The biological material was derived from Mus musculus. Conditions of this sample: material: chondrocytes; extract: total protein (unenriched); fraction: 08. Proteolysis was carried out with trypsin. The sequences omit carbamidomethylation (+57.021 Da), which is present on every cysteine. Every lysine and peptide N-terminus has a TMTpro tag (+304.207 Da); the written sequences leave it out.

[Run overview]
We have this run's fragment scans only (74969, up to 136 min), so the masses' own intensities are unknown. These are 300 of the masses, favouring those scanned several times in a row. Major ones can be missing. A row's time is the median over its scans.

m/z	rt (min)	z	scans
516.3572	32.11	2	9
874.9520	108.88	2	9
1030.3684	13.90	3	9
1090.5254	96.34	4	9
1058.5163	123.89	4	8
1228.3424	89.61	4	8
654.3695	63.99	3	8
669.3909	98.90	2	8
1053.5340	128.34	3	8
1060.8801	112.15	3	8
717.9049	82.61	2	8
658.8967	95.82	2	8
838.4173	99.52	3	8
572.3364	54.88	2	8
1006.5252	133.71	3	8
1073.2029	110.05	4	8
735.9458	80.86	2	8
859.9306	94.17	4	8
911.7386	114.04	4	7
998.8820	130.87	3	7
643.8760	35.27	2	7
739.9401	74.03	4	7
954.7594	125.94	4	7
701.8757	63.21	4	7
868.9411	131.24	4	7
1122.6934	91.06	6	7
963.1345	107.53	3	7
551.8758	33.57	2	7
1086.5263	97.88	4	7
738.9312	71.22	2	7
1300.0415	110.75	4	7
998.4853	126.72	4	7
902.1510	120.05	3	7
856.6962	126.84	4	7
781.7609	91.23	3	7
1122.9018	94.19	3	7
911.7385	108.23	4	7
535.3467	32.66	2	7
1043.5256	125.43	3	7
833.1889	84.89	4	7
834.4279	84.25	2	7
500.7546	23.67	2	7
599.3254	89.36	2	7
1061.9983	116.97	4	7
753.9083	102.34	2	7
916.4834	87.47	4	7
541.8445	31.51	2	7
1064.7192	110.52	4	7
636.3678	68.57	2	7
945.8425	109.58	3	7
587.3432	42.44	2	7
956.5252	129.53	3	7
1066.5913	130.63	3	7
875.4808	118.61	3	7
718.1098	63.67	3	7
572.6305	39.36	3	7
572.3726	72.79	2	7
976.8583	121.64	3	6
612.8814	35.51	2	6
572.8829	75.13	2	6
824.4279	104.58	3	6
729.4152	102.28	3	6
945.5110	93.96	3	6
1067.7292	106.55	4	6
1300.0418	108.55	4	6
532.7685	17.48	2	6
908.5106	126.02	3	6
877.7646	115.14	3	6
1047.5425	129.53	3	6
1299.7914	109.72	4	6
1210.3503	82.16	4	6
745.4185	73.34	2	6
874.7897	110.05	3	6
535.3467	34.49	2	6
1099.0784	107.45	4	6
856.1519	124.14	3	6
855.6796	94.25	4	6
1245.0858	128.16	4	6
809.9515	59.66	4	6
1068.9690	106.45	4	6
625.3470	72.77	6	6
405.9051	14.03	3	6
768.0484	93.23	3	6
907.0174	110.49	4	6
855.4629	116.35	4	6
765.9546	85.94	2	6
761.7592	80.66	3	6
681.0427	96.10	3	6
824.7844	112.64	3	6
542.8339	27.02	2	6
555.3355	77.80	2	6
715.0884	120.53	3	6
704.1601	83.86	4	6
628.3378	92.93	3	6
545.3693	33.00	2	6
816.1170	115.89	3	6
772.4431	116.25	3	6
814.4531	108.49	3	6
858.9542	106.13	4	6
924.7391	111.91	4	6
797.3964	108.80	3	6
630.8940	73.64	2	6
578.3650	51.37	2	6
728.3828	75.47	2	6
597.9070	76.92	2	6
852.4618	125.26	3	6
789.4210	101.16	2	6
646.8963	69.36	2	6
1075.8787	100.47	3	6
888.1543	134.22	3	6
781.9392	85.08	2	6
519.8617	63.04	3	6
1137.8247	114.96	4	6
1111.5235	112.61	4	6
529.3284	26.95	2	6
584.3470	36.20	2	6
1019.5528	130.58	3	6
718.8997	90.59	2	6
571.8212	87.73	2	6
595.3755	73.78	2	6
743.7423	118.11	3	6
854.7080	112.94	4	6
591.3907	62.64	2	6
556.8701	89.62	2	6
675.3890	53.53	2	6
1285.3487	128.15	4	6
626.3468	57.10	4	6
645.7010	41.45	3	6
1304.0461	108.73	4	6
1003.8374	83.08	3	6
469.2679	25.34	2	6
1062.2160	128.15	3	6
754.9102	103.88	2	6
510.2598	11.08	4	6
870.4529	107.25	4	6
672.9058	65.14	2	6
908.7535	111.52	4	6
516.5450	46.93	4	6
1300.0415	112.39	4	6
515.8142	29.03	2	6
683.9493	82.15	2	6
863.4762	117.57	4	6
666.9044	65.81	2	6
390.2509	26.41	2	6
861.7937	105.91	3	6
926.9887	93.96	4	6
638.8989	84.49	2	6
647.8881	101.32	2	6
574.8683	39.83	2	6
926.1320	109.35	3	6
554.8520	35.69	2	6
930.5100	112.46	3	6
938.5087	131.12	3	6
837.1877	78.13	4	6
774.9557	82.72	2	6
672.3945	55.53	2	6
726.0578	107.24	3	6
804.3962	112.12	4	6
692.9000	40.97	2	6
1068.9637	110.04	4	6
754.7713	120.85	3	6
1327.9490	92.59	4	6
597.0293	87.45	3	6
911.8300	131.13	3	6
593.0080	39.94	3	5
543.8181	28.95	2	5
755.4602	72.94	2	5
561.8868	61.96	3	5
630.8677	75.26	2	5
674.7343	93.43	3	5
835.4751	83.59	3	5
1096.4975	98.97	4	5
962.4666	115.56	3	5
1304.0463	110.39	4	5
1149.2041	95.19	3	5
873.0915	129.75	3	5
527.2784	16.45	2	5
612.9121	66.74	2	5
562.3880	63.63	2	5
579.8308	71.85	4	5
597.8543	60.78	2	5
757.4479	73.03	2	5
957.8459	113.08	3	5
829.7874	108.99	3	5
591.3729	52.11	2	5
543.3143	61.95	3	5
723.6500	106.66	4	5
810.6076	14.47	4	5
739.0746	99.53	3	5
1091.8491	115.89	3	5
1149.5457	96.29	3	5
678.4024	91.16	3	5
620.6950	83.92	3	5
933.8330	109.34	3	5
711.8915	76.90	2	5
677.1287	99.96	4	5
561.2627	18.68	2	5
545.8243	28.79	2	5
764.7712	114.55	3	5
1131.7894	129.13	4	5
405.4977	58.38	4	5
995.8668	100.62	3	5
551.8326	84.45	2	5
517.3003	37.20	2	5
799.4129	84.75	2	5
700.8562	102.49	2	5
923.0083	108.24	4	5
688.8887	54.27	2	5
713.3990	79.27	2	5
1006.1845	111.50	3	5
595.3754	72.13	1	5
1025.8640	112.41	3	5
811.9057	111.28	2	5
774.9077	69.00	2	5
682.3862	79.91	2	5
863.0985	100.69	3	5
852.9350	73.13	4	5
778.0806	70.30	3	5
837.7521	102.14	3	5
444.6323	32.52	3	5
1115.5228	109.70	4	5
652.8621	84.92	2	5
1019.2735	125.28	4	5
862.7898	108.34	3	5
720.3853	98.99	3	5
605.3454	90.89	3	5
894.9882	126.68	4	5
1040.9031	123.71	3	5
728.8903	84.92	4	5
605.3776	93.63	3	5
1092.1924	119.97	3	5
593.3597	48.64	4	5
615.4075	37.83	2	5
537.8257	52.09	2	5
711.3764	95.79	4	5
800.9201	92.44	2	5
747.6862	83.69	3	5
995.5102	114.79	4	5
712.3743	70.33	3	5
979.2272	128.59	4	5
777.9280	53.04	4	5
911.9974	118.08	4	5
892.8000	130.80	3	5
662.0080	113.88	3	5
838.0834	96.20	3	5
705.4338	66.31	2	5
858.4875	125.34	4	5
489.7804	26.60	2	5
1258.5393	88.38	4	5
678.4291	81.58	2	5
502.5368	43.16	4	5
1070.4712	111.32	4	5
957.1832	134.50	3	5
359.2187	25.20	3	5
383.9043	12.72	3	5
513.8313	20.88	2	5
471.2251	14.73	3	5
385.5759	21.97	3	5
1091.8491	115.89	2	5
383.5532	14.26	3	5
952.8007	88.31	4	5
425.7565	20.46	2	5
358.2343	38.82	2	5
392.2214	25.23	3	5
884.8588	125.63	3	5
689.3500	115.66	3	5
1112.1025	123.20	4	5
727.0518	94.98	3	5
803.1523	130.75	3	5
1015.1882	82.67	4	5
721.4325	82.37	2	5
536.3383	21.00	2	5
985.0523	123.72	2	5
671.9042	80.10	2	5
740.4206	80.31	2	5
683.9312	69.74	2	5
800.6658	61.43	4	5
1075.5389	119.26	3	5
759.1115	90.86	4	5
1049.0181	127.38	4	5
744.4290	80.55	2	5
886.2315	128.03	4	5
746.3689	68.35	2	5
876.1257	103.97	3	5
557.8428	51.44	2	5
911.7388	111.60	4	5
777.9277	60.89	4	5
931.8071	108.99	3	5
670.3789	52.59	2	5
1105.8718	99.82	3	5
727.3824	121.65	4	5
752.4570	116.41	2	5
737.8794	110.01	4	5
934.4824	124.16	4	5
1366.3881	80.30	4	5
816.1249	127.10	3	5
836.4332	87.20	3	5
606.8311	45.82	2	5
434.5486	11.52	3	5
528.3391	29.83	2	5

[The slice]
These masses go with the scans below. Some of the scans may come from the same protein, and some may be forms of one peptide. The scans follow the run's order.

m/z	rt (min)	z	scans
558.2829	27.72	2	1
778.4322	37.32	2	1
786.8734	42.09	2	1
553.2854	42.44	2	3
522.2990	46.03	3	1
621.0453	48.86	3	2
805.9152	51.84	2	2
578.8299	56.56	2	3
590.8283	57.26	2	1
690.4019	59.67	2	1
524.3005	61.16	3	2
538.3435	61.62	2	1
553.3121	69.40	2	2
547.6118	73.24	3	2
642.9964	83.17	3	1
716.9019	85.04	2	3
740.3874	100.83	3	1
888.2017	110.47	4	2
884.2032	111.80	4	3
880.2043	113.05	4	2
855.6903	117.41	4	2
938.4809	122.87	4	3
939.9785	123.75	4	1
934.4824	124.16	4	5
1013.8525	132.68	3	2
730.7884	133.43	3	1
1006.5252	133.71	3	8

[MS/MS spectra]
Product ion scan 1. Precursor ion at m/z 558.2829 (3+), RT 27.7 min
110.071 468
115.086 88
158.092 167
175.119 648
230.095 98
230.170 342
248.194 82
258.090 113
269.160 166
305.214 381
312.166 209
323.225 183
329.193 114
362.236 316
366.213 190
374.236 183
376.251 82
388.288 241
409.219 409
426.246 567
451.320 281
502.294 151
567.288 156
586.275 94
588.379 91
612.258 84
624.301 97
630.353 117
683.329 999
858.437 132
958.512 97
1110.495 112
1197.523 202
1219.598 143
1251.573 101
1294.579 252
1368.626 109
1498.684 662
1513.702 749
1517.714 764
Best hit: GPSCQRPCPPGR
Assignment confidence: high, 99%
Alternative assignments: none found
Peak labels:
| m/z | ion |
|---|---|
| 683.329 | y6 |
| 175.119 | y1 |
| 426.246 | y4 |
| 409.219 | y4-NH3 |
| 305.214 | cleaved tag |
| 362.236 | b1 |
| 1294.579 | y11-NH3 |
| 312.166 | y3-NH3 |
| 1197.523 | y10-NH3 |
| 158.092 | y1-NH3 |
| 329.193 | y3 |
| 258.090 | int(PC) |
| 1110.495 | y9-NH3 |
| 230.095 | int(PC-CO) |
| 624.301 | b8++ |
| 586.275 | y5 |

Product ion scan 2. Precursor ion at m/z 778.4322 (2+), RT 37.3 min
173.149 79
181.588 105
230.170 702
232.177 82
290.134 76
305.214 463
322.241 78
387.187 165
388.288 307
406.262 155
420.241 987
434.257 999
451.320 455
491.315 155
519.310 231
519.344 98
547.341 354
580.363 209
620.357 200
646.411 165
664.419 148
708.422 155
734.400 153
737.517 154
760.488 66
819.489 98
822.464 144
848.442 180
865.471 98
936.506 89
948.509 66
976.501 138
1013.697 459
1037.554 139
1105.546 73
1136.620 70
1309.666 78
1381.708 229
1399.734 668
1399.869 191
Best hit: DVTNNQEK
Assignment confidence: high, 99%
Alternative assignments: none found
Peak labels:
| m/z | ion |
|---|---|
| 420.241 | b1 |
| 305.214 | cleaved tag |
| 451.320 | y1 |
| 519.310 | b2 |
| 580.363 | y2 |
| 620.357 | b3 |
| 848.442 | b5 |
| 491.315 | a2 |
| 708.422 | y3 |
| 734.400 | b4 |
| 822.464 | y4 |
| 1037.554 | y6 |
| 976.501 | b6 |
| 936.506 | y5 |
| 1105.546 | b7 |
| 1136.620 | y7 |
| 948.509 | a6 |

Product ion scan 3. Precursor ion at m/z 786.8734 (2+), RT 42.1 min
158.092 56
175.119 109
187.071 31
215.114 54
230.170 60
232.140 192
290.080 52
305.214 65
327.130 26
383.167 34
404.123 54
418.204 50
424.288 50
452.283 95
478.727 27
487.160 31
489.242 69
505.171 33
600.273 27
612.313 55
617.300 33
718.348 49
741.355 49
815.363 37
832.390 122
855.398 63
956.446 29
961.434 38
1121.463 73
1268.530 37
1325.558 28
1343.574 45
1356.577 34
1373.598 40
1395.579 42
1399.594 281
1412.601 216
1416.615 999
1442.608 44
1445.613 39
Best hit: FCENTQAGEGR
Assignment confidence: high, 99%
Alternative assignments: none found
Peak labels:
| m/z | ion |
|---|---|
| 232.140 | y2 |
| 832.390 | y8 |
| 175.119 | y1 |
| 452.283 | b1 |
| 1121.463 | y10 |
| 489.242 | y5 |
| 305.214 | cleaved tag |
| 855.398 | b4 |
| 158.092 | y1-NH3 |
| 612.313 | b2 |
| 215.114 | y2-NH3 |
| 404.123 | int(CEN) |
| 418.204 | y4 |
| 424.288 | a1 |
| 718.348 | y7 |
| 741.355 | b3 |
| 961.434 | y9 |
| 815.363 | y8-NH3 |
| 505.171 | int(CENT) |
| 617.300 | y6 |
| 956.446 | b5 |
| 600.273 | y6-NH3 |

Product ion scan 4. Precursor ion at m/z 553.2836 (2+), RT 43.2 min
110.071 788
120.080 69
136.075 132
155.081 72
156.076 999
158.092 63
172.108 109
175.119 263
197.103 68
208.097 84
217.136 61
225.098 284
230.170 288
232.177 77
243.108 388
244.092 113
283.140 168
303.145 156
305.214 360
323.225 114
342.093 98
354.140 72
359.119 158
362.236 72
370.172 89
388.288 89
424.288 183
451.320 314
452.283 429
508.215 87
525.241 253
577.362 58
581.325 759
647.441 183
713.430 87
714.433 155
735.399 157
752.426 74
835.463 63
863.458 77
Best hit: FEPGQSH
Assignment confidence: high, 98%
Alternative assignments: none found
Peak labels:
| m/z | ion |
|---|---|
| 156.076 | y1 |
| 110.071 | imm H |
| 581.325 | b2 |
| 452.283 | b1 |
| 243.108 | y2 |
| 305.214 | cleaved tag |
| 225.098 | y2-H2O |
| 525.241 | y5 |
| 424.288 | a1 |
| 283.140 | int(PGQ) |
| 735.399 | b4 |
| 370.172 | int(PGQS) |
| 508.215 | y5-NH3 |
| 863.458 | b5 |
| 155.081 | int(PG) |
| 354.140 | y3-NH3 |
| 120.080 | imm F |
| 835.463 | a5 |

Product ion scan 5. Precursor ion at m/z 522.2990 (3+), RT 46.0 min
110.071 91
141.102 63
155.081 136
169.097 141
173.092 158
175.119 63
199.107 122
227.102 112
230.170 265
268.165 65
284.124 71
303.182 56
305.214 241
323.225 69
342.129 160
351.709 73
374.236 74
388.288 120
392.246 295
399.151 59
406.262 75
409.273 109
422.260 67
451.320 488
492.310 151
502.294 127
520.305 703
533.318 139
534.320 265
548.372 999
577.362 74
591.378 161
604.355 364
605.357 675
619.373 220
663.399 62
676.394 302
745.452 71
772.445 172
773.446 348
Best hit: SQVGPEDPK
Assignment confidence: high, 99%
Alternative assignments: none found
Peak labels:
| m/z | ion |
|---|---|
| 548.372 | y2 |
| 520.305 | b2 |
| 451.320 | y1 |
| 773.446 | b5 |
| 676.394 | b4 |
| 392.246 | b1 |
| 305.214 | cleaved tag |
| 619.373 | b3 |
| 591.378 | a3 |
| 342.129 | int(PED) |
| 492.310 | a2 |
| 155.081 | int(GP) |
| 502.294 | b2-H2O |
| 199.107 | int(PE-CO) |
| 227.102 | int(PE) |
| 745.452 | a5 |
| 284.124 | int(GPE) |
| 663.399 | y3 |
| 399.151 | int(GPED) |

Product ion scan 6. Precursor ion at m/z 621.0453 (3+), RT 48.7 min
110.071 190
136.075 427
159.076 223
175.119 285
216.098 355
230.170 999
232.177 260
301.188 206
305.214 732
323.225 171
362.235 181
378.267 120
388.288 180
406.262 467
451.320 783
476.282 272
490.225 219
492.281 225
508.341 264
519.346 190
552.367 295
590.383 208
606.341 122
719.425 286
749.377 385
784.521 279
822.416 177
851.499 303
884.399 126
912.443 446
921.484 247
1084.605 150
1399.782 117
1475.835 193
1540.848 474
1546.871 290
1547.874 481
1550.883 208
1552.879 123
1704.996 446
Best hit: TLAESDKGK
Assignment confidence: high, 99%
Alternative assignments: none found
Peak labels:
| m/z | ion |
|---|---|
| 451.320 | y1 |
| 305.214 | cleaved tag |
| 406.262 | b1 |
| 719.425 | b4 |
| 508.341 | y2 |
| 921.484 | b6 |
| 590.383 | b3 |
| 519.346 | b2 |
| 378.267 | a1 |

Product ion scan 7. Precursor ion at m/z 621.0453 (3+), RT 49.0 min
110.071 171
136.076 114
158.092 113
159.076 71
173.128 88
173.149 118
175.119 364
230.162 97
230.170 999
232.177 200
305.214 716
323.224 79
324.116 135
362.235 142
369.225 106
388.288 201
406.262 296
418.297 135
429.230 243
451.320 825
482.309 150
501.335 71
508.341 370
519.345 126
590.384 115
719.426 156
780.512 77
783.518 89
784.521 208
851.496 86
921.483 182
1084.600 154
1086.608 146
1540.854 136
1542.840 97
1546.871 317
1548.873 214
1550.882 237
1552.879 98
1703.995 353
The same precursor as scan 6 and at about the same time. The peaks in common include that scan's b1, b2, b3, b4, b6, y1 and y2.
Best hit: TLAESDKGK
Assignment confidence: high, 99%
Alternative assignments: none found
Peak labels:
| m/z | ion |
|---|---|
| 451.320 | y1 |
| 305.214 | cleaved tag |
| 508.341 | y2 |
| 406.262 | b1 |
| 921.483 | b6 |
| 719.426 | b4 |
| 519.345 | b2 |
| 590.384 | b3 |
| 501.335 | b2-H2O |

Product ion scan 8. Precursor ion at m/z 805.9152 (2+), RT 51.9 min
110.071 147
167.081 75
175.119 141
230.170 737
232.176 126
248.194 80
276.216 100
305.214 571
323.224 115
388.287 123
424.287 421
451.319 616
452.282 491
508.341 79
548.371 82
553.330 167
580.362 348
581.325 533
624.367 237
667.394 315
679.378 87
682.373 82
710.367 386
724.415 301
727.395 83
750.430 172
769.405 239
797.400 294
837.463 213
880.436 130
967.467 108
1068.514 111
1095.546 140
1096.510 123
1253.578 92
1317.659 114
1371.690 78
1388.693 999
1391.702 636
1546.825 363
Best hit: FEESM(ox)SEK
Assignment confidence: high, 99%
Alternative assignments: none found
Peak labels:
| m/z | ion |
|---|---|
| 451.319 | y1 |
| 305.214 | cleaved tag |
| 581.325 | b2 |
| 452.282 | b1 |
| 424.287 | a1 |
| 710.367 | b3 |
| 580.362 | y2 |
| 667.394 | y3 |
| 797.400 | b4 |
| 769.405 | a4 |
| 837.463 | y5-CH4SO |
| 750.430 | y4-CH4SO |
| 553.330 | a2 |
| 1095.546 | y7-CH4SO |
| 880.436 | b5-CH4SO |
| 1096.510 | b7-CH4SO |
| 967.467 | b6-CH4SO |
| 682.373 | a3 |

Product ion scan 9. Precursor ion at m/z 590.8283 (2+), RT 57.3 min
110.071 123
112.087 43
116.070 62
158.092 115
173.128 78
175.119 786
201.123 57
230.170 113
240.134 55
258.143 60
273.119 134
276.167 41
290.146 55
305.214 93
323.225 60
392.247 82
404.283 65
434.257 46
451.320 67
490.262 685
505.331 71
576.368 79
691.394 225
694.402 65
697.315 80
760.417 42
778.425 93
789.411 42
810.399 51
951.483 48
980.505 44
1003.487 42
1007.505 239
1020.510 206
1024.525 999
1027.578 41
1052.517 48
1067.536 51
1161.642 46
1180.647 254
Best hit: SLADSLDR
Assignment confidence: high, 99%
Alternative assignments: none found
Peak labels:
| m/z | ion |
|---|---|
| 175.119 | y1 |
| 490.262 | y4 |
| 1180.647 | precursor |
| 691.394 | b4 |
| 273.119 | y2-NH3 |
| 158.092 | y1-NH3 |
| 778.425 | b5 |
| 305.214 | cleaved tag |
| 392.247 | b1 |
| 576.368 | b3 |
| 173.128 | int(SL-CO) |
| 505.331 | b2 |
| 201.123 | int(SL) |
| 290.146 | y2 |
| 112.087 | imm R-NH3 |
| 760.417 | b5-H2O |
| 789.411 | y7 |

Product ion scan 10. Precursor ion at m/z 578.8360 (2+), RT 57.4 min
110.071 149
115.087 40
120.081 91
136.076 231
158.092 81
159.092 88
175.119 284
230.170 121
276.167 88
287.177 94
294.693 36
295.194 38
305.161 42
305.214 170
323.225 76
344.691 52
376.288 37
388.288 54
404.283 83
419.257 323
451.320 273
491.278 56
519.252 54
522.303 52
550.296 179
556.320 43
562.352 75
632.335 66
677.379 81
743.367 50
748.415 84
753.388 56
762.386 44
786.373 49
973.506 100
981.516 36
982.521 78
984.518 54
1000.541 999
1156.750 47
Best hit: VTGVSSFR
Assignment confidence: fairly high, 90%
Alternative assignments: none found
Peak labels:
| m/z | ion |
|---|---|
| 175.119 | y1 |
| 305.214 | cleaved tag |
| 120.081 | imm F |
| 404.283 | b1 |
| 158.092 | y1-NH3 |
| 562.352 | b3 |
| 753.388 | y7 |
| 305.161 | y2-NH3 |
| 376.288 | a1 |

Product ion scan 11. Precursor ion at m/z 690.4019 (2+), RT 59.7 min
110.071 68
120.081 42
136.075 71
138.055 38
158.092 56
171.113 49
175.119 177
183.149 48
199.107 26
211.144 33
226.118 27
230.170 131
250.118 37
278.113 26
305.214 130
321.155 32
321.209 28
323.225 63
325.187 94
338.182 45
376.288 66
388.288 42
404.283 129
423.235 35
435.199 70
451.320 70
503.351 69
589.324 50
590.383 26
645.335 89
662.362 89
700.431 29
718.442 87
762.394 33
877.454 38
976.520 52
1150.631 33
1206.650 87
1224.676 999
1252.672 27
Best hit: VVSQPLNYR
Assignment confidence: high, 99%
Alternative assignments: none found
Peak labels:
| m/z | ion |
|---|---|
| 175.119 | y1 |
| 305.214 | cleaved tag |
| 404.283 | b1 |
| 325.187 | int(PLN) |
| 645.335 | y5-NH3 |
| 662.362 | y5 |
| 718.442 | b4 |
| 136.075 | imm Y |
| 435.199 | y3-NH3 |
| 503.351 | b2 |
| 376.288 | a1 |
| 158.092 | y1-NH3 |
| 976.520 | y8 |
| 338.182 | y2 |
| 877.454 | y7 |
| 321.155 | y2-NH3 |
| 700.431 | b4-H2O |
| 590.383 | b3 |

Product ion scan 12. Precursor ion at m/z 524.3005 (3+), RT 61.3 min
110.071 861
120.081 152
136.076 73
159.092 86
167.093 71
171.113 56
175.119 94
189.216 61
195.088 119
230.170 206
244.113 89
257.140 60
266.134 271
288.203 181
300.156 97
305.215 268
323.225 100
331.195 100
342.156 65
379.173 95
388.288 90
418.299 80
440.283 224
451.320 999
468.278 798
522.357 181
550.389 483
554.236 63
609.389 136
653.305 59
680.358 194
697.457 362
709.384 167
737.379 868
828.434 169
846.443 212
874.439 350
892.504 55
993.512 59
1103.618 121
Best hit: YPN(deam)GHFVK
Assignment confidence: high, 98%
Alternative assignments: none found
Peak labels:
| m/z | ion |
|---|---|
| 451.320 | y1 |
| 737.379 | b4 |
| 110.071 | imm H |
| 468.278 | b1 |
| 550.389 | y2 |
| 697.457 | y3 |
| 874.439 | b5 |
| 305.215 | cleaved tag |
| 440.283 | a1 |
| 846.443 | a5 |
| 680.358 | b3 |
| 709.384 | a4 |
| 120.081 | imm F |
| 1103.618 | y7 |
| 195.088 | int(GH) |
| 136.076 | imm Y |
| 167.093 | int(GH-CO) |
| 342.156 | int(GHF) |
| 554.236 | int(PN(deam)GHF) |
| 653.305 | int(PN(deam)GHFV) |

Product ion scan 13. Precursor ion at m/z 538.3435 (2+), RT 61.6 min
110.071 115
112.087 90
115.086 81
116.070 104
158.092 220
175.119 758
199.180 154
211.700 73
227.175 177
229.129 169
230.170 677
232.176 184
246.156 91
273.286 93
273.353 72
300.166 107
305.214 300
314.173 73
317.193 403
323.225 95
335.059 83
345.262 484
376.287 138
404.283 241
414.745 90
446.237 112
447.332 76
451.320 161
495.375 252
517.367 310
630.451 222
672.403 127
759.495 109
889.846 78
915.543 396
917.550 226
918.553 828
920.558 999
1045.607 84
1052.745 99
Best hit: VLLEAAR
Assignment confidence: medium, 75%
Alternative assignments: VLIEAAR (very low, 20%)
Peak labels, assuming the first:
| m/z | ion |
|---|---|
| 175.119 | y1 |
| 317.193 | y3 |
| 517.367 | b2 |
| 305.214 | cleaved tag |
| 404.283 | b1 |
| 630.451 | b3 |
| 158.092 | y1-NH3 |
| 229.129 | y2-NH3 |
| 376.287 | a1 |
| 672.403 | y6 |
| 446.237 | y4 |
| 759.495 | b4 |
| 300.166 | y3-NH3 |
| 246.156 | y2 |
| 112.087 | imm R-NH3 |
| 314.173 | int(LEA) |

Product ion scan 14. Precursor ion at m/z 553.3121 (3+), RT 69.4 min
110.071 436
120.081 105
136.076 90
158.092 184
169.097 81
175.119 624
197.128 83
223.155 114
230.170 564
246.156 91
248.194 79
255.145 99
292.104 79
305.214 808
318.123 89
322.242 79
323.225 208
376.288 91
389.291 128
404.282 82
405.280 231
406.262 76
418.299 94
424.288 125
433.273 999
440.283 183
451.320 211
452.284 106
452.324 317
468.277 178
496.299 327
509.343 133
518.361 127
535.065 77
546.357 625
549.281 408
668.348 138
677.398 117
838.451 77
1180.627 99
Best hit: QIMAAGLGDHLAR isolated at M+1
Assignment confidence: high, 99%
Alternative assignments: none found
Peak labels:
| m/z | ion |
|---|---|
| 433.273 | b1 |
| 305.214 | cleaved tag |
| 546.357 | b2 |
| 175.119 | y1 |
| 110.071 | imm H |
| 496.299 | y4 |
| 405.280 | a1 |
| 158.092 | y1-NH3 |
| 668.348 | y6 |
| 518.361 | a2 |
| 677.398 | b3 |
| 246.156 | y2 |
| 838.451 | y8 |

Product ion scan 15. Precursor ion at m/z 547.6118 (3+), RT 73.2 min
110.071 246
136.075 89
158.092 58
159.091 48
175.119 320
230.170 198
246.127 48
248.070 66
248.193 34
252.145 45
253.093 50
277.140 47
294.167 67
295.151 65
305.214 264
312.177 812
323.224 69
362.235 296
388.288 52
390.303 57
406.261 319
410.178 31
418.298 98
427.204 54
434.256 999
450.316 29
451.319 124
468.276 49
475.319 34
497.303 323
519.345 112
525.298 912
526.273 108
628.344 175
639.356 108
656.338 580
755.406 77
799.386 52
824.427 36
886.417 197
Best hit: GYMVSCLVDHR
Assignment confidence: high, 99%
Alternative assignments: none found
Peak labels:
| m/z | ion |
|---|---|
| 525.298 | b2 |
| 312.177 | y2 |
| 656.338 | b3 |
| 497.303 | a2 |
| 175.119 | y1 |
| 362.235 | b1 |
| 305.214 | cleaved tag |
| 110.071 | imm H |
| 886.417 | y7 |
| 628.344 | a3 |
| 639.356 | y5 |
| 526.273 | y4 |
| 136.075 | imm Y |
| 755.406 | b4 |
| 294.167 | y2-H2O |
| 248.070 | int(SC) |
| 295.151 | y2-NH3 |
| 158.092 | y1-NH3 |
| 427.204 | y3 |
| 799.386 | y6 |
| 253.093 | int(DH) |
| 824.427 | b5-H2O |
| 410.178 | y3-NH3 |

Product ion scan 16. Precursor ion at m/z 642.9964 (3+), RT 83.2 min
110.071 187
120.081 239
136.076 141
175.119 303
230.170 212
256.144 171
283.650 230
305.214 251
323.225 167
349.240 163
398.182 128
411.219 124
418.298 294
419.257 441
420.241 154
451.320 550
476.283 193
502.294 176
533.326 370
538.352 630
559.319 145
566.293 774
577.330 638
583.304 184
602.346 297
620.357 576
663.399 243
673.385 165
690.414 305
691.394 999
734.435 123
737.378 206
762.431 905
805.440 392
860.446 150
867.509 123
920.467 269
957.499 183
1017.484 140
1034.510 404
Best hit: IDSAAMNDDITTSLR
Assignment confidence: high, 99%
Alternative assignments: none found
Peak labels:
| m/z | ion |
|---|---|
| 691.394 | b4 |
| 762.431 | b5 |
| 577.330 | y5 |
| 620.357 | b3 |
| 1034.510 | y9 |
| 805.440 | y7 |
| 533.326 | b2 |
| 690.414 | y6 |
| 175.119 | y1 |
| 602.346 | b3-H2O |
| 418.298 | b1 |
| 920.467 | y8 |
| 305.214 | cleaved tag |
| 663.399 | a4 |
| 476.283 | y4 |
| 673.385 | b4-H2O |
| 559.319 | y5-H2O |
| 1017.484 | y9-NH3 |
| 734.435 | a5 |

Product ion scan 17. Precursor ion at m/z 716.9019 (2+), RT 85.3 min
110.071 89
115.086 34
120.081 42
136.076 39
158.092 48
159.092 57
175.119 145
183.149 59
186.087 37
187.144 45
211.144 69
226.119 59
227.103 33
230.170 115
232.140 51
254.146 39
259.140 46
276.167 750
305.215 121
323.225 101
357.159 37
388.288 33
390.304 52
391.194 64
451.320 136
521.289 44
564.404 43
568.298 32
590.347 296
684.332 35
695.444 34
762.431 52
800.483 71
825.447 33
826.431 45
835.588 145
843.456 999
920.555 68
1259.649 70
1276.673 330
Best hit: LGDPLLEDTR
Assignment confidence: high, 99%
Alternative assignments: none found
Peak labels:
| m/z | ion |
|---|---|
| 843.456 | y7 |
| 276.167 | y2 |
| 590.347 | b3 |
| 175.119 | y1 |
| 305.215 | cleaved tag |
| 800.483 | b5 |
| 211.144 | int(PL) |
| 391.194 | y3 |
| 183.149 | int(PL-CO) |
| 390.304 | a1 |
| 158.092 | y1-NH3 |
| 259.140 | y2-NH3 |
| 826.431 | y7-NH3 |
| 825.447 | y7-H2O |
| 568.298 | int(PLLED) |

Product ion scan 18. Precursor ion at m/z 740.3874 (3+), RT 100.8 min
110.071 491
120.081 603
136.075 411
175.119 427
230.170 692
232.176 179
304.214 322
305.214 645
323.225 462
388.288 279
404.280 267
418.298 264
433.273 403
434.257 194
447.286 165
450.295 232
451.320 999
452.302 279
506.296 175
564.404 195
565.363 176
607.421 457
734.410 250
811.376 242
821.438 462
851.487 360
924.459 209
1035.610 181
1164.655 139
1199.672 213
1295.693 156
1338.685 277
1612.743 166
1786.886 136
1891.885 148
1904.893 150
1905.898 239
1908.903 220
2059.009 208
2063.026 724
Best hit: QMSCLMEALEDKR
Assignment confidence: high, 99%
Alternative assignments: none found
Peak labels:
| m/z | ion |
|---|---|
| 305.214 | cleaved tag |
| 607.421 | y2 |
| 175.119 | y1 |
| 433.273 | b1 |
| 851.487 | y4 |
| 304.214 | y2++ |
| 811.376 | b4 |
| 924.459 | b5 |
| 1035.610 | y6 |
| 1612.743 | b11 |
| 1295.693 | y8 |
| 1164.655 | y7 |
| 1786.886 | y12 |

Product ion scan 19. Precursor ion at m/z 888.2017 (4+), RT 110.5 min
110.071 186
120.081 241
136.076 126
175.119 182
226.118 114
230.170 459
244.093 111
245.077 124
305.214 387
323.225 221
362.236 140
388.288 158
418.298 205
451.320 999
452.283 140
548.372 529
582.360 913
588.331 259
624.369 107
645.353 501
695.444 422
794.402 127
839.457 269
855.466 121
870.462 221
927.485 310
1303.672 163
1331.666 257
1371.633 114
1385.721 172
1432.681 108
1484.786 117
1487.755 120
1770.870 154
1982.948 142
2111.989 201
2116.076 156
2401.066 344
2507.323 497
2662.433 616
Best hit: GPEGPQGPP(ox)GHVGP(ox)P(ox)GPDECEILDIIMK
Assignment confidence: low, 50%
Alternative assignments: GPEGPQGPP(ox)GHVGPP(ox)GP(ox)DECEILDIIMK (very low, 15%)
Peak labels, assuming the first:
| m/z | ion |
|---|---|
| 451.320 | y1 |
| 582.360 | y2 |
| 645.353 | b4 |
| 695.444 | y3 |
| 305.214 | cleaved tag |
| 2401.066 | b21 |
| 927.485 | b7 |
| 588.331 | b3 |
| 1331.666 | b11 |
| 870.462 | b6 |
| 2111.989 | b19 |
| 110.071 | imm H |
| 1303.672 | a11 |
| 1770.870 | b16 |
| 1982.948 | b18 |
| 362.236 | b1 |
| 245.077 | int(DE) |
| 1487.755 | b13 |
| 226.118 | int(PQ) |
| 1371.633 | b24++ |

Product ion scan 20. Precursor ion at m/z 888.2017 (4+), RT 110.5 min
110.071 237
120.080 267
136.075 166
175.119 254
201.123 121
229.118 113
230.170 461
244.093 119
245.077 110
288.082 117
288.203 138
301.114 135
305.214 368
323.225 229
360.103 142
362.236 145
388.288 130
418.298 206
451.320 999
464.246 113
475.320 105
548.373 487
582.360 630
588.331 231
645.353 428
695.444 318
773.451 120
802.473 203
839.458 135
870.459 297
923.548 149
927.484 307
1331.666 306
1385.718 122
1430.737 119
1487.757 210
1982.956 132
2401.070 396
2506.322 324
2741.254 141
Best hit: GPEGPQGPP(ox)GHVGP(ox)P(ox)GPDECEILDIIMK
Assignment confidence: very low, 30%
Alternative assignments: GPEGPQGPP(ox)GHVGPP(ox)GP(ox)DECEILDIIMK (very low, 30%)
Peak labels, assuming the first:
| m/z | ion |
|---|---|
| 451.320 | y1 |
| 582.360 | y2 |
| 645.353 | b4 |
| 2401.070 | b21 |
| 305.214 | cleaved tag |
| 695.444 | y3 |
| 927.484 | b7 |
| 1331.666 | b11 |
| 870.459 | b6 |
| 110.071 | imm H |
| 588.331 | b3 |
| 1487.757 | b13 |
| 923.548 | y5 |
| 362.236 | b1 |
| 1982.956 | b18 |
| 201.123 | int(LD-CO) |
| 1430.737 | b12 |
| 229.118 | int(LD) |
| 245.077 | int(DE) |

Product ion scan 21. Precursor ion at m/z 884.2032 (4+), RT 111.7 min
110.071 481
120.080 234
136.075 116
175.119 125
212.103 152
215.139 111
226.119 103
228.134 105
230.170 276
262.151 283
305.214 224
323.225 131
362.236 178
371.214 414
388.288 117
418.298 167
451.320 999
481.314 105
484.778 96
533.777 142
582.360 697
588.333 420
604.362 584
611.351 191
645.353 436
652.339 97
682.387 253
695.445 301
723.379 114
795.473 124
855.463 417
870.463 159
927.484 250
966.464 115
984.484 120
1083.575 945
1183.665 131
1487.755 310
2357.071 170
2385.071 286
Best hit: GPEGPQGPP(ox)GHVGPP(ox)GPDECEILDIIMK
Assignment confidence: very low, 30%
Alternative assignments: none found
Peak labels:
| m/z | ion |
|---|---|
| 451.320 | y1 |
| 582.360 | y2 |
| 110.071 | imm H |
| 645.353 | b4 |
| 588.333 | b3 |
| 1487.755 | b13 |
| 695.445 | y3 |
| 2385.071 | b21 |
| 927.484 | b7 |
| 305.214 | cleaved tag |
| 362.236 | b1 |
| 2357.071 | a21 |
| 870.463 | b6 |
| 226.119 | int(PQ) |

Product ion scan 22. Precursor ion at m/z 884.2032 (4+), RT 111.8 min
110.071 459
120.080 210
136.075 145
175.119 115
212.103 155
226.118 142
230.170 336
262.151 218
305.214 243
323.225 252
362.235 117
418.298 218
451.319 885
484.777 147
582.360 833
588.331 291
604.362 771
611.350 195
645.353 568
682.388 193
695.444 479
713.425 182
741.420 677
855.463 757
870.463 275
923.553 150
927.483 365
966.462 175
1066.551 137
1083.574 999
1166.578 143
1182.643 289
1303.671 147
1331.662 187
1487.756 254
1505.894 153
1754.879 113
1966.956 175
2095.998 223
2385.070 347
Best hit: GPEGPQGPP(ox)GHVGPP(ox)GPDECEILDIIMK
Assignment confidence: low, 60%
Alternative assignments: none found
Peak labels:
| m/z | ion |
|---|---|
| 451.319 | y1 |
| 582.360 | y2 |
| 645.353 | b4 |
| 695.444 | y3 |
| 110.071 | imm H |
| 927.483 | b7 |
| 2385.070 | b21 |
| 588.331 | b3 |
| 870.463 | b6 |
| 1487.756 | b13 |
| 305.214 | cleaved tag |
| 2095.998 | b19 |
| 1331.662 | b11 |
| 1966.956 | b18 |
| 923.553 | y5 |
| 1303.671 | a11 |
| 226.118 | int(PQ) |
| 362.235 | b1 |
| 1754.879 | b16 |

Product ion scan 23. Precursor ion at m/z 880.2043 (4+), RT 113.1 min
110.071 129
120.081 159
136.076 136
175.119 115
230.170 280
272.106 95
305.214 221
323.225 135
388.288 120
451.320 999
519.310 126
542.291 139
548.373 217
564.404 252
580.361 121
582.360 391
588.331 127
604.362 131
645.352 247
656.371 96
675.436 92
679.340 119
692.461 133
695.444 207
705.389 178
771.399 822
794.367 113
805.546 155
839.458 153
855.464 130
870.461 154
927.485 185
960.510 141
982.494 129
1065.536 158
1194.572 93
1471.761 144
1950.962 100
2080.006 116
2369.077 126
Best hit: GPEGPQGPPGHVGPP(ox)GPDECEILDIIMK
Assignment confidence: medium, 70%
Alternative assignments: GPEGPQGPP(ox)GHVGPPGPDECEILDIIMK (very low, 5%)
Peak labels, assuming the first:
| m/z | ion |
|---|---|
| 451.320 | y1 |
| 582.360 | y2 |
| 645.352 | b4 |
| 305.214 | cleaved tag |
| 695.444 | y3 |
| 927.485 | b7 |
| 870.461 | b6 |
| 1471.761 | b13 |
| 110.071 | imm H |
| 588.331 | b3 |
| 2369.077 | b21 |
| 2080.006 | b19 |
| 1950.962 | b18 |
Further peaks fit a co-eluting peptide: GFFDPNTEENLTYLQLK, 3+, precursor 879.81. Ions: y2 564.404, b3 656.371, y3 692.461, b4 771.399, y4 805.546, b6 982.494

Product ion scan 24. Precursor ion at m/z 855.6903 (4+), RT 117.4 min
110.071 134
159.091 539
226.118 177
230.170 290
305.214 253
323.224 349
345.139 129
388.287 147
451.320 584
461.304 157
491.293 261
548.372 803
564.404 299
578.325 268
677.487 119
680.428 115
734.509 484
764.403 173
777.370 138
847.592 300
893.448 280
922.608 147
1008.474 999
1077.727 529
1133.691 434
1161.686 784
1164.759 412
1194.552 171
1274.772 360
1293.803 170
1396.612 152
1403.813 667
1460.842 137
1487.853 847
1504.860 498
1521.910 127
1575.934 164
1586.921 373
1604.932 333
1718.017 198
Best hit: WSWEDWSDCLTQDLESPKPK
Assignment confidence: high, 99%
Alternative assignments: none found
Peak labels:
| m/z | ion |
|---|---|
| 1008.474 | b5 |
| 548.372 | y2 |
| 451.320 | y1 |
| 159.091 | imm W |
| 1077.727 | y4 |
| 1164.759 | y5 |
| 893.448 | b4 |
| 578.325 | b2 |
| 491.293 | b1 |
| 305.214 | cleaved tag |
| 764.403 | b3 |
| 1194.552 | b6 |
| 1293.803 | y6 |
| 1396.612 | b8 |
| 345.139 | int(TQD) |
| 1521.910 | y8 |

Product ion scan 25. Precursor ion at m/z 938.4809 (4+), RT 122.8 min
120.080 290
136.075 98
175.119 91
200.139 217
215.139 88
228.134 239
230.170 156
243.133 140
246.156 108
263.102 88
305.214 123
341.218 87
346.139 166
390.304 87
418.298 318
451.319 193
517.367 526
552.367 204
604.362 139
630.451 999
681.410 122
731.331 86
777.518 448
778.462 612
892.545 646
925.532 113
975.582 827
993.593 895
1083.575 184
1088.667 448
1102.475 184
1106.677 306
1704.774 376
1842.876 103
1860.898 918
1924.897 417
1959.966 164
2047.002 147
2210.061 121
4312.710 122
Best hit: IVLFDTLLEEYSVPNKDNQEESGM(ox)EAR
Assignment confidence: fairly high, 90%
Alternative assignments: none found
Peak labels:
| m/z | ion |
|---|---|
| 630.451 | b3 |
| 1860.898 | y14-CH4SO |
| 993.593 | b6 |
| 975.582 | b6-H2O |
| 892.545 | b5 |
| 517.367 | b2 |
| 1088.667 | b7-H2O |
| 777.518 | b4 |
| 1924.897 | y14 |
| 418.298 | b1 |
| 1106.677 | b7 |
| 120.080 | imm F |
| 1102.475 | y10-CH4SO |
| 1959.966 | y15-CH4SO |
| 2047.002 | y16-CH4SO |
| 243.133 | int(LE) |
| 305.214 | cleaved tag |
| 2210.061 | y17-CH4SO |
| 246.156 | y2 |
| 136.075 | imm Y |
| 175.119 | y1 |
| 263.102 | int(FD) |
| 215.139 | int(TL) |
| 390.304 | a1 |
| 731.331 | y7-CH4SO |

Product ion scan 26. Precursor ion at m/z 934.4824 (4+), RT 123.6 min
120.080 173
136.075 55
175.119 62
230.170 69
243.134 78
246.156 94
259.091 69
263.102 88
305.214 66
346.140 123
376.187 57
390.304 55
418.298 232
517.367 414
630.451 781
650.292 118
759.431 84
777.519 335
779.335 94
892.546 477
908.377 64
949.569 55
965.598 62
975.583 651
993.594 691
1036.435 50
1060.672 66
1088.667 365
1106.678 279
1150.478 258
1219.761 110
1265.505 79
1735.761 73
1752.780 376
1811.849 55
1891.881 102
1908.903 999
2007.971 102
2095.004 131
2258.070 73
Relative to scan 25, this peptide measures about 15.99 Da lighter. Shared peaks include scan 25's b2, b3, b4, b5, b6, b7, y1 and y2. Shifted by that mass: scan 25's y14 to 1908.903.
Best hit: IVLFDTLLEEYSVPNKDNQEESGMEAR
Assignment confidence: high, 99%
Alternative assignments: none found
Peak labels:
| m/z | ion |
|---|---|
| 1908.903 | y14 |
| 630.451 | b3 |
| 993.594 | b6 |
| 975.583 | b6-H2O |
| 892.546 | b5 |
| 517.367 | b2 |
| 1088.667 | b7-H2O |
| 777.519 | b4 |
| 1106.678 | b7 |
| 1150.478 | y10 |
| 418.298 | b1 |
| 120.080 | imm F |
| 2095.004 | y16 |
| 650.292 | y6 |
| 1219.761 | b8 |
| 2007.971 | y15 |
| 1891.881 | y14-NH3 |
| 246.156 | y2 |
| 779.335 | y7 |
| 263.102 | int(FD) |
| 759.431 | int(PNKD) |
| 1265.505 | y11 |
| 243.134 | int(LE) |
| 2258.070 | y17 |
| 259.091 | int(EE) |
| 305.214 | cleaved tag |
| 908.377 | y8 |
| 965.598 | a6 |
| 175.119 | y1 |
| 376.187 | int(LFD) |
| 390.304 | a1 |
| 136.075 | imm Y |
| 1811.849 | y13 |
| 1036.435 | y9 |

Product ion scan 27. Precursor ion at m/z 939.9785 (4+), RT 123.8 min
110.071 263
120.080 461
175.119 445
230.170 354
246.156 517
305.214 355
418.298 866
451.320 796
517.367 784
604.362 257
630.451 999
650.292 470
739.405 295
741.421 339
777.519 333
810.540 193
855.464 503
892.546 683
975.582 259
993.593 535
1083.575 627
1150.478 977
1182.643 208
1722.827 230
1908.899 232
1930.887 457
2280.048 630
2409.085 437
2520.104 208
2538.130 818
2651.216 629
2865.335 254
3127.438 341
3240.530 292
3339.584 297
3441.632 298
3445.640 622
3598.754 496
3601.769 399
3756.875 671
Compared with scan 26, this peptide measures about 21.98 Da heavier. The peaks in common include scan 26's b3, b4, b5, b6, y1, y2, y6 and y10. Shifted by that mass: that scan's y14 to 1930.887, y17 to 2280.048.
Best hit: IVLFDTLLEEYSVPNKDNQEESGMEAR, carrying a sodium ion in place of a proton (+21.982 Da) at an undetermined site
Assignment confidence: fairly high, 90%
Alternative assignments: none found
Peak labels:
| m/z | ion |
|---|---|
| 630.451 | b3 |
| 1150.478 | y10 |
| 418.298 | b1 |
| 2538.130 | y19 |
| 517.367 | b2 |
| 892.546 | b5 |
| 3756.875 | precursor |
| 2280.048 | y17 |
| 2651.216 | y20 |
| 993.593 | b6 |
| 246.156 | y2 |
| 650.292 | y6 |
| 120.080 | imm F |
| 1930.887 | y14 |
| 175.119 | y1 |
| 2409.085 | y18 |
| 305.214 | cleaved tag |
| 3127.438 | y24 |
| 777.519 | b4 |
| 3339.584 | y26 |
| 3240.530 | y25 |
| 975.582 | b6-H2O |
| 2865.335 | y22 |
| 2520.104 | y19-H2O |

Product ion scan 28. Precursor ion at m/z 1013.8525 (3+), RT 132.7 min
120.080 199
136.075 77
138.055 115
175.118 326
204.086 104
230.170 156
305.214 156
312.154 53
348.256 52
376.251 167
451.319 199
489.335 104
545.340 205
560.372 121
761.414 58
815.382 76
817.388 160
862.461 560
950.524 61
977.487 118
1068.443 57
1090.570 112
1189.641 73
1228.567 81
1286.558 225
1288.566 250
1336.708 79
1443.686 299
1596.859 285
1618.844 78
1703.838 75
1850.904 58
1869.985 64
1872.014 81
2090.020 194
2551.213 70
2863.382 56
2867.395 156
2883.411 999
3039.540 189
Best hit: AIAFQDCPVDLFFVLDTSESVALR with a sodium ion in place of a proton (+21.982 Da); the site is not settled
Assignment confidence: fairly high, 90%
Alternative assignments: none found
Peak labels:
| m/z | ion |
|---|---|
| 862.461 | y8 |
| 175.118 | y1 |
| 1443.686 | b10 |
| 1596.859 | y14 |
| 545.340 | y5 |
| 120.080 | imm F |
| 2090.020 | y18 |
| 3039.540 | precursor |
| 376.251 | b1 |
| 305.214 | cleaved tag |
| 560.372 | b3 |
| 977.487 | y9 |
| 1090.570 | y10 |
| 489.335 | b2 |
| 1336.708 | y12 |
| 1703.838 | b12 |
| 1189.641 | y11 |
| 2551.213 | y22 |
| 950.524 | b6 |
| 761.414 | y7 |
| 1850.904 | b13 |
| 348.256 | a1 |

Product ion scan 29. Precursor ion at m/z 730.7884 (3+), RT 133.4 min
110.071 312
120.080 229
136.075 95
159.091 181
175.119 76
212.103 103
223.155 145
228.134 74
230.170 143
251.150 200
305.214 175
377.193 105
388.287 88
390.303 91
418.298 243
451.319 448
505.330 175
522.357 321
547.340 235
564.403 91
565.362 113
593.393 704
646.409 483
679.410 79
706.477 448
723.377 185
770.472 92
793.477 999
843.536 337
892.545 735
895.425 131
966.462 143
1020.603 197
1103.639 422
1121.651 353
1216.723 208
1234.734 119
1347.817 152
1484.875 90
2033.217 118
Best hit: IEVFVQTLLHLAAK
Assignment confidence: high, 99%
Alternative assignments: none found
Peak labels:
| m/z | ion |
|---|---|
| 793.477 | b4 |
| 892.545 | b5 |
| 593.393 | y3 |
| 646.409 | b3 |
| 706.477 | y4 |
| 451.319 | y1 |
| 1103.639 | b7-H2O |
| 1121.651 | b7 |
| 843.536 | y5 |
| 522.357 | y2 |
| 110.071 | imm H |
| 418.298 | b1 |
| 547.340 | b2 |
| 120.080 | imm F |
| 1216.723 | b8-H2O |
| 251.150 | int(LH) |
| 1020.603 | b6 |
| 505.330 | y2-NH3 |
| 305.214 | cleaved tag |
| 1347.817 | b9 |
| 223.155 | int(LH-CO) |
| 1234.734 | b8 |
| 390.303 | a1 |
| 1484.875 | b10 |
| 228.134 | int(VQ) |

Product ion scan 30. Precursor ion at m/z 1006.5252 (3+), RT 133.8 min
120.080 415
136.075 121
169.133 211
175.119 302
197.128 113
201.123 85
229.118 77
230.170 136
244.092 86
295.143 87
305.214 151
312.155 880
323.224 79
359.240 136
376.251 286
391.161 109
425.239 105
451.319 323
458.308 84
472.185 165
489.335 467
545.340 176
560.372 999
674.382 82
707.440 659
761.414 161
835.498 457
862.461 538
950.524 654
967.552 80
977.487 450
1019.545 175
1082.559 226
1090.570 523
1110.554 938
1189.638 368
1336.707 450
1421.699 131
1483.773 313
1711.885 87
Compared with scan 28, the neutral mass is about 21.98 Da lighter. Recurring here: scan 28's y1, y5, y7, y8, y9, y10, y11 and y12. Shifted by that mass: that scan's b10 to 1421.699.
Best hit: AIAFQDCPVDLFFVLDTSESVALR
Assignment confidence: high, 99%
Alternative assignments: none found
Peak labels:
| m/z | ion |
|---|---|
| 560.372 | b3 |
| 1110.554 | b7 |
| 312.155 | int(PVD) |
| 707.440 | b4 |
| 950.524 | b6 |
| 862.461 | y8 |
| 1090.570 | y10 |
| 489.335 | b2 |
| 835.498 | b5 |
| 1336.707 | y12 |
| 977.487 | y9 |
| 120.080 | imm F |
| 1189.638 | y11 |
| 1483.773 | y13 |
| 175.119 | y1 |
| 376.251 | b1 |
| 1082.559 | a7 |
| 169.133 | int(PV-CO) |
| 545.340 | y5 |
| 472.185 | int(DCPV) |
| 761.414 | y7 |
| 305.214 | cleaved tag |
| 359.240 | y3 |
| 1421.699 | b10 |
| 197.128 | int(PV) |
| 391.161 | int(FQD) |
| 425.239 | int(PVDL) |
| 1711.885 | y15 |
| 295.143 | int(FF) |
| 244.092 | int(QD) |
| 201.123 | int(DL-CO) |
| 458.308 | y4 |
| 674.382 | y6 |
| 229.118 | int(DL) |

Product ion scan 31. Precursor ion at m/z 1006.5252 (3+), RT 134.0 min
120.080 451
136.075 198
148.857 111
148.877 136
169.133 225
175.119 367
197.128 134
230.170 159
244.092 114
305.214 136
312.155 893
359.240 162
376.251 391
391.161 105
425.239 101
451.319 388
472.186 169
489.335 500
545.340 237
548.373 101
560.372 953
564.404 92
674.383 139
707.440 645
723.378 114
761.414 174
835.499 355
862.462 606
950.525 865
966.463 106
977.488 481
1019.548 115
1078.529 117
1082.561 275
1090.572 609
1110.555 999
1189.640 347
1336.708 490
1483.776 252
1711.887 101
Same precursor as scan 30 and at about the same time. Shared peaks include that scan's y7, y8, y9, y10, y11, y12, y13 and y15.
Best hit: AIAFQDCPVDLFFVLDTSESVALR
Assignment confidence: high, 99%
Alternative assignments: none found
Peak labels:
| m/z | ion |
|---|---|
| 1110.555 | b7 |
| 560.372 | b3 |
| 312.155 | int(PVD) |
| 950.525 | b6 |
| 707.440 | b4 |
| 1090.572 | y10 |
| 862.462 | y8 |
| 489.335 | b2 |
| 1336.708 | y12 |
| 977.488 | y9 |
| 120.080 | imm F |
| 376.251 | b1 |
| 175.119 | y1 |
| 835.499 | b5 |
| 1189.640 | y11 |
| 1082.561 | a7 |
| 1483.776 | y13 |
| 545.340 | y5 |
| 169.133 | int(PV-CO) |
| 761.414 | y7 |
| 472.186 | int(DCPV) |
| 359.240 | y3 |
| 674.383 | y6 |
| 305.214 | cleaved tag |
| 197.128 | int(PV) |
| 244.092 | int(QD) |
| 391.161 | int(FQD) |
| 1711.887 | y15 |
| 425.239 | int(PVDL) |

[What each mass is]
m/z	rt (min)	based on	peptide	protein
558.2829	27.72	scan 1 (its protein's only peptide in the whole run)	GPSCQRPCPPGR	Pear1 (rests on one peptide)
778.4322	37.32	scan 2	DVTNNQEK	Dis3
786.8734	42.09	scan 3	FCENTQAGEGR	Glg1
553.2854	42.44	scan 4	FEPGQSH	Col6a1
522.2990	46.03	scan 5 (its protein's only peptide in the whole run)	SQVGPEDPK	Ogfr (rests on one peptide)
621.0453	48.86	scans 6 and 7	TLAESDKGK	Ncbp1
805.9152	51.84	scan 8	FEESM(ox)SEK	Glg1
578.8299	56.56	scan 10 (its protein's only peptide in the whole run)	VTGVSSFR	Dhx37 (rests on one peptide)
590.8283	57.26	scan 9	SLADSLDR	Dis3
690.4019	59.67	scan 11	VVSQPLNYR	Aldh9a1
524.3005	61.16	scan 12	YPN(deam)GHFVK	Dis3
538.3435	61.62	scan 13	VLLEAAR (I or L uncertain)	Aldh9a1 (or a close relative)
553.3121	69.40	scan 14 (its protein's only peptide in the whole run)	QIMAAGLGDHLAR isolated at M+1	Dhx37 (rests on one peptide)
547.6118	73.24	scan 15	GYMVSCLVDHR	Glg1
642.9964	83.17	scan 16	IDSAAMNDDITTSLR	Dis3
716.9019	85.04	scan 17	LGDPLLEDTR	Aldh9a1
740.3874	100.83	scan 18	QMSCLMEALEDKR	Glg1
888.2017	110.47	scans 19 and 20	GPEGPQGPP(ox)GHVGP(ox)P(ox)GPDECEILDIIMK (only a guess)	Col6a1, if the peptide is right
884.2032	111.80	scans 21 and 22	GPEGPQGPP(ox)GHVGPP(ox)GPDECEILDIIMK (uncertain)	Col6a1, if the peptide is right
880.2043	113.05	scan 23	GPEGPQGPPGHVGPP(ox)GPDECEILDIIMK (uncertain)	Col6a1, if the peptide is right
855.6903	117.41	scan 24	WSWEDWSDCLTQDLESPKPK	Ncbp1
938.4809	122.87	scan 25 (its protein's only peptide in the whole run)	IVLFDTLLEEYSVPNKDNQEESGM(ox)EAR	Zmpste24 (rests on one peptide)
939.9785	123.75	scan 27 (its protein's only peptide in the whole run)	IVLFDTLLEEYSVPNKDNQEESGMEAR with a sodium ion in place of a proton (+21.982 Da); the site is not settled	Zmpste24 (rests on one peptide)
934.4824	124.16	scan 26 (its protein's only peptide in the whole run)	IVLFDTLLEEYSVPNKDNQEESGMEAR	Zmpste24 (rests on one peptide)
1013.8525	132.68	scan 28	AIAFQDCPVDLFFVLDTSESVALR with a sodium ion in place of a proton (+21.982 Da); the site is not settled	Col6a1
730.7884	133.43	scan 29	IEVFVQTLLHLAAK	Ncbp1
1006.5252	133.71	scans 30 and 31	AIAFQDCPVDLFFVLDTSESVALR	Col6a1

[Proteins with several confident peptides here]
- Scans 2, 9, 12 and 16: 4 peptides of Exosome complex exonuclease RRP44 (Dis3, Q9CSH3). These scans cover residues 111-118, 411-418, 597-611 and 720-727 of its 958 residues.
- Scans 3, 8, 15 and 18: 4 peptides of Golgi apparatus protein 1 (Glg1, Q61543). These scans cover residues 194-204, 319-329, 339-346 and 1085-1097 of its 1175 residues.
- Scans 4, 28, 30 and 31: 2 peptides of Collagen alpha-1(VI) chain (Col6a1, Q04857). These scans cover residues 27-50 and 652-658 of its 1025 residues. Scans 19, 20, 21, 22 and 23 may belong here too.
- Scans 6, 7, 24 and 29: 3 peptides of Nuclear cap-binding protein subunit 1 (Ncbp1, Q3UYV9). These scans cover residues 428-447, 544-557 and 575-583 of its 790 residues.
- Scans 10 and 14: 2 peptides of DEAH (Asp-Glu-Ala-His) box polypeptide 37 (Dhx37, Q6NZL1). These scans cover residues 642-649 and 920-932 of its 1150 residues.
- Scans 11, 13 and 17: 3 peptides of 4-trimethylaminobutyraldehyde dehydrogenase (Aldh9a1, Q9JLJ2). These scans cover residues 7-15, 76-82 and 317-326 of its 494 residues. 1 of the peptides could also come from a close relative.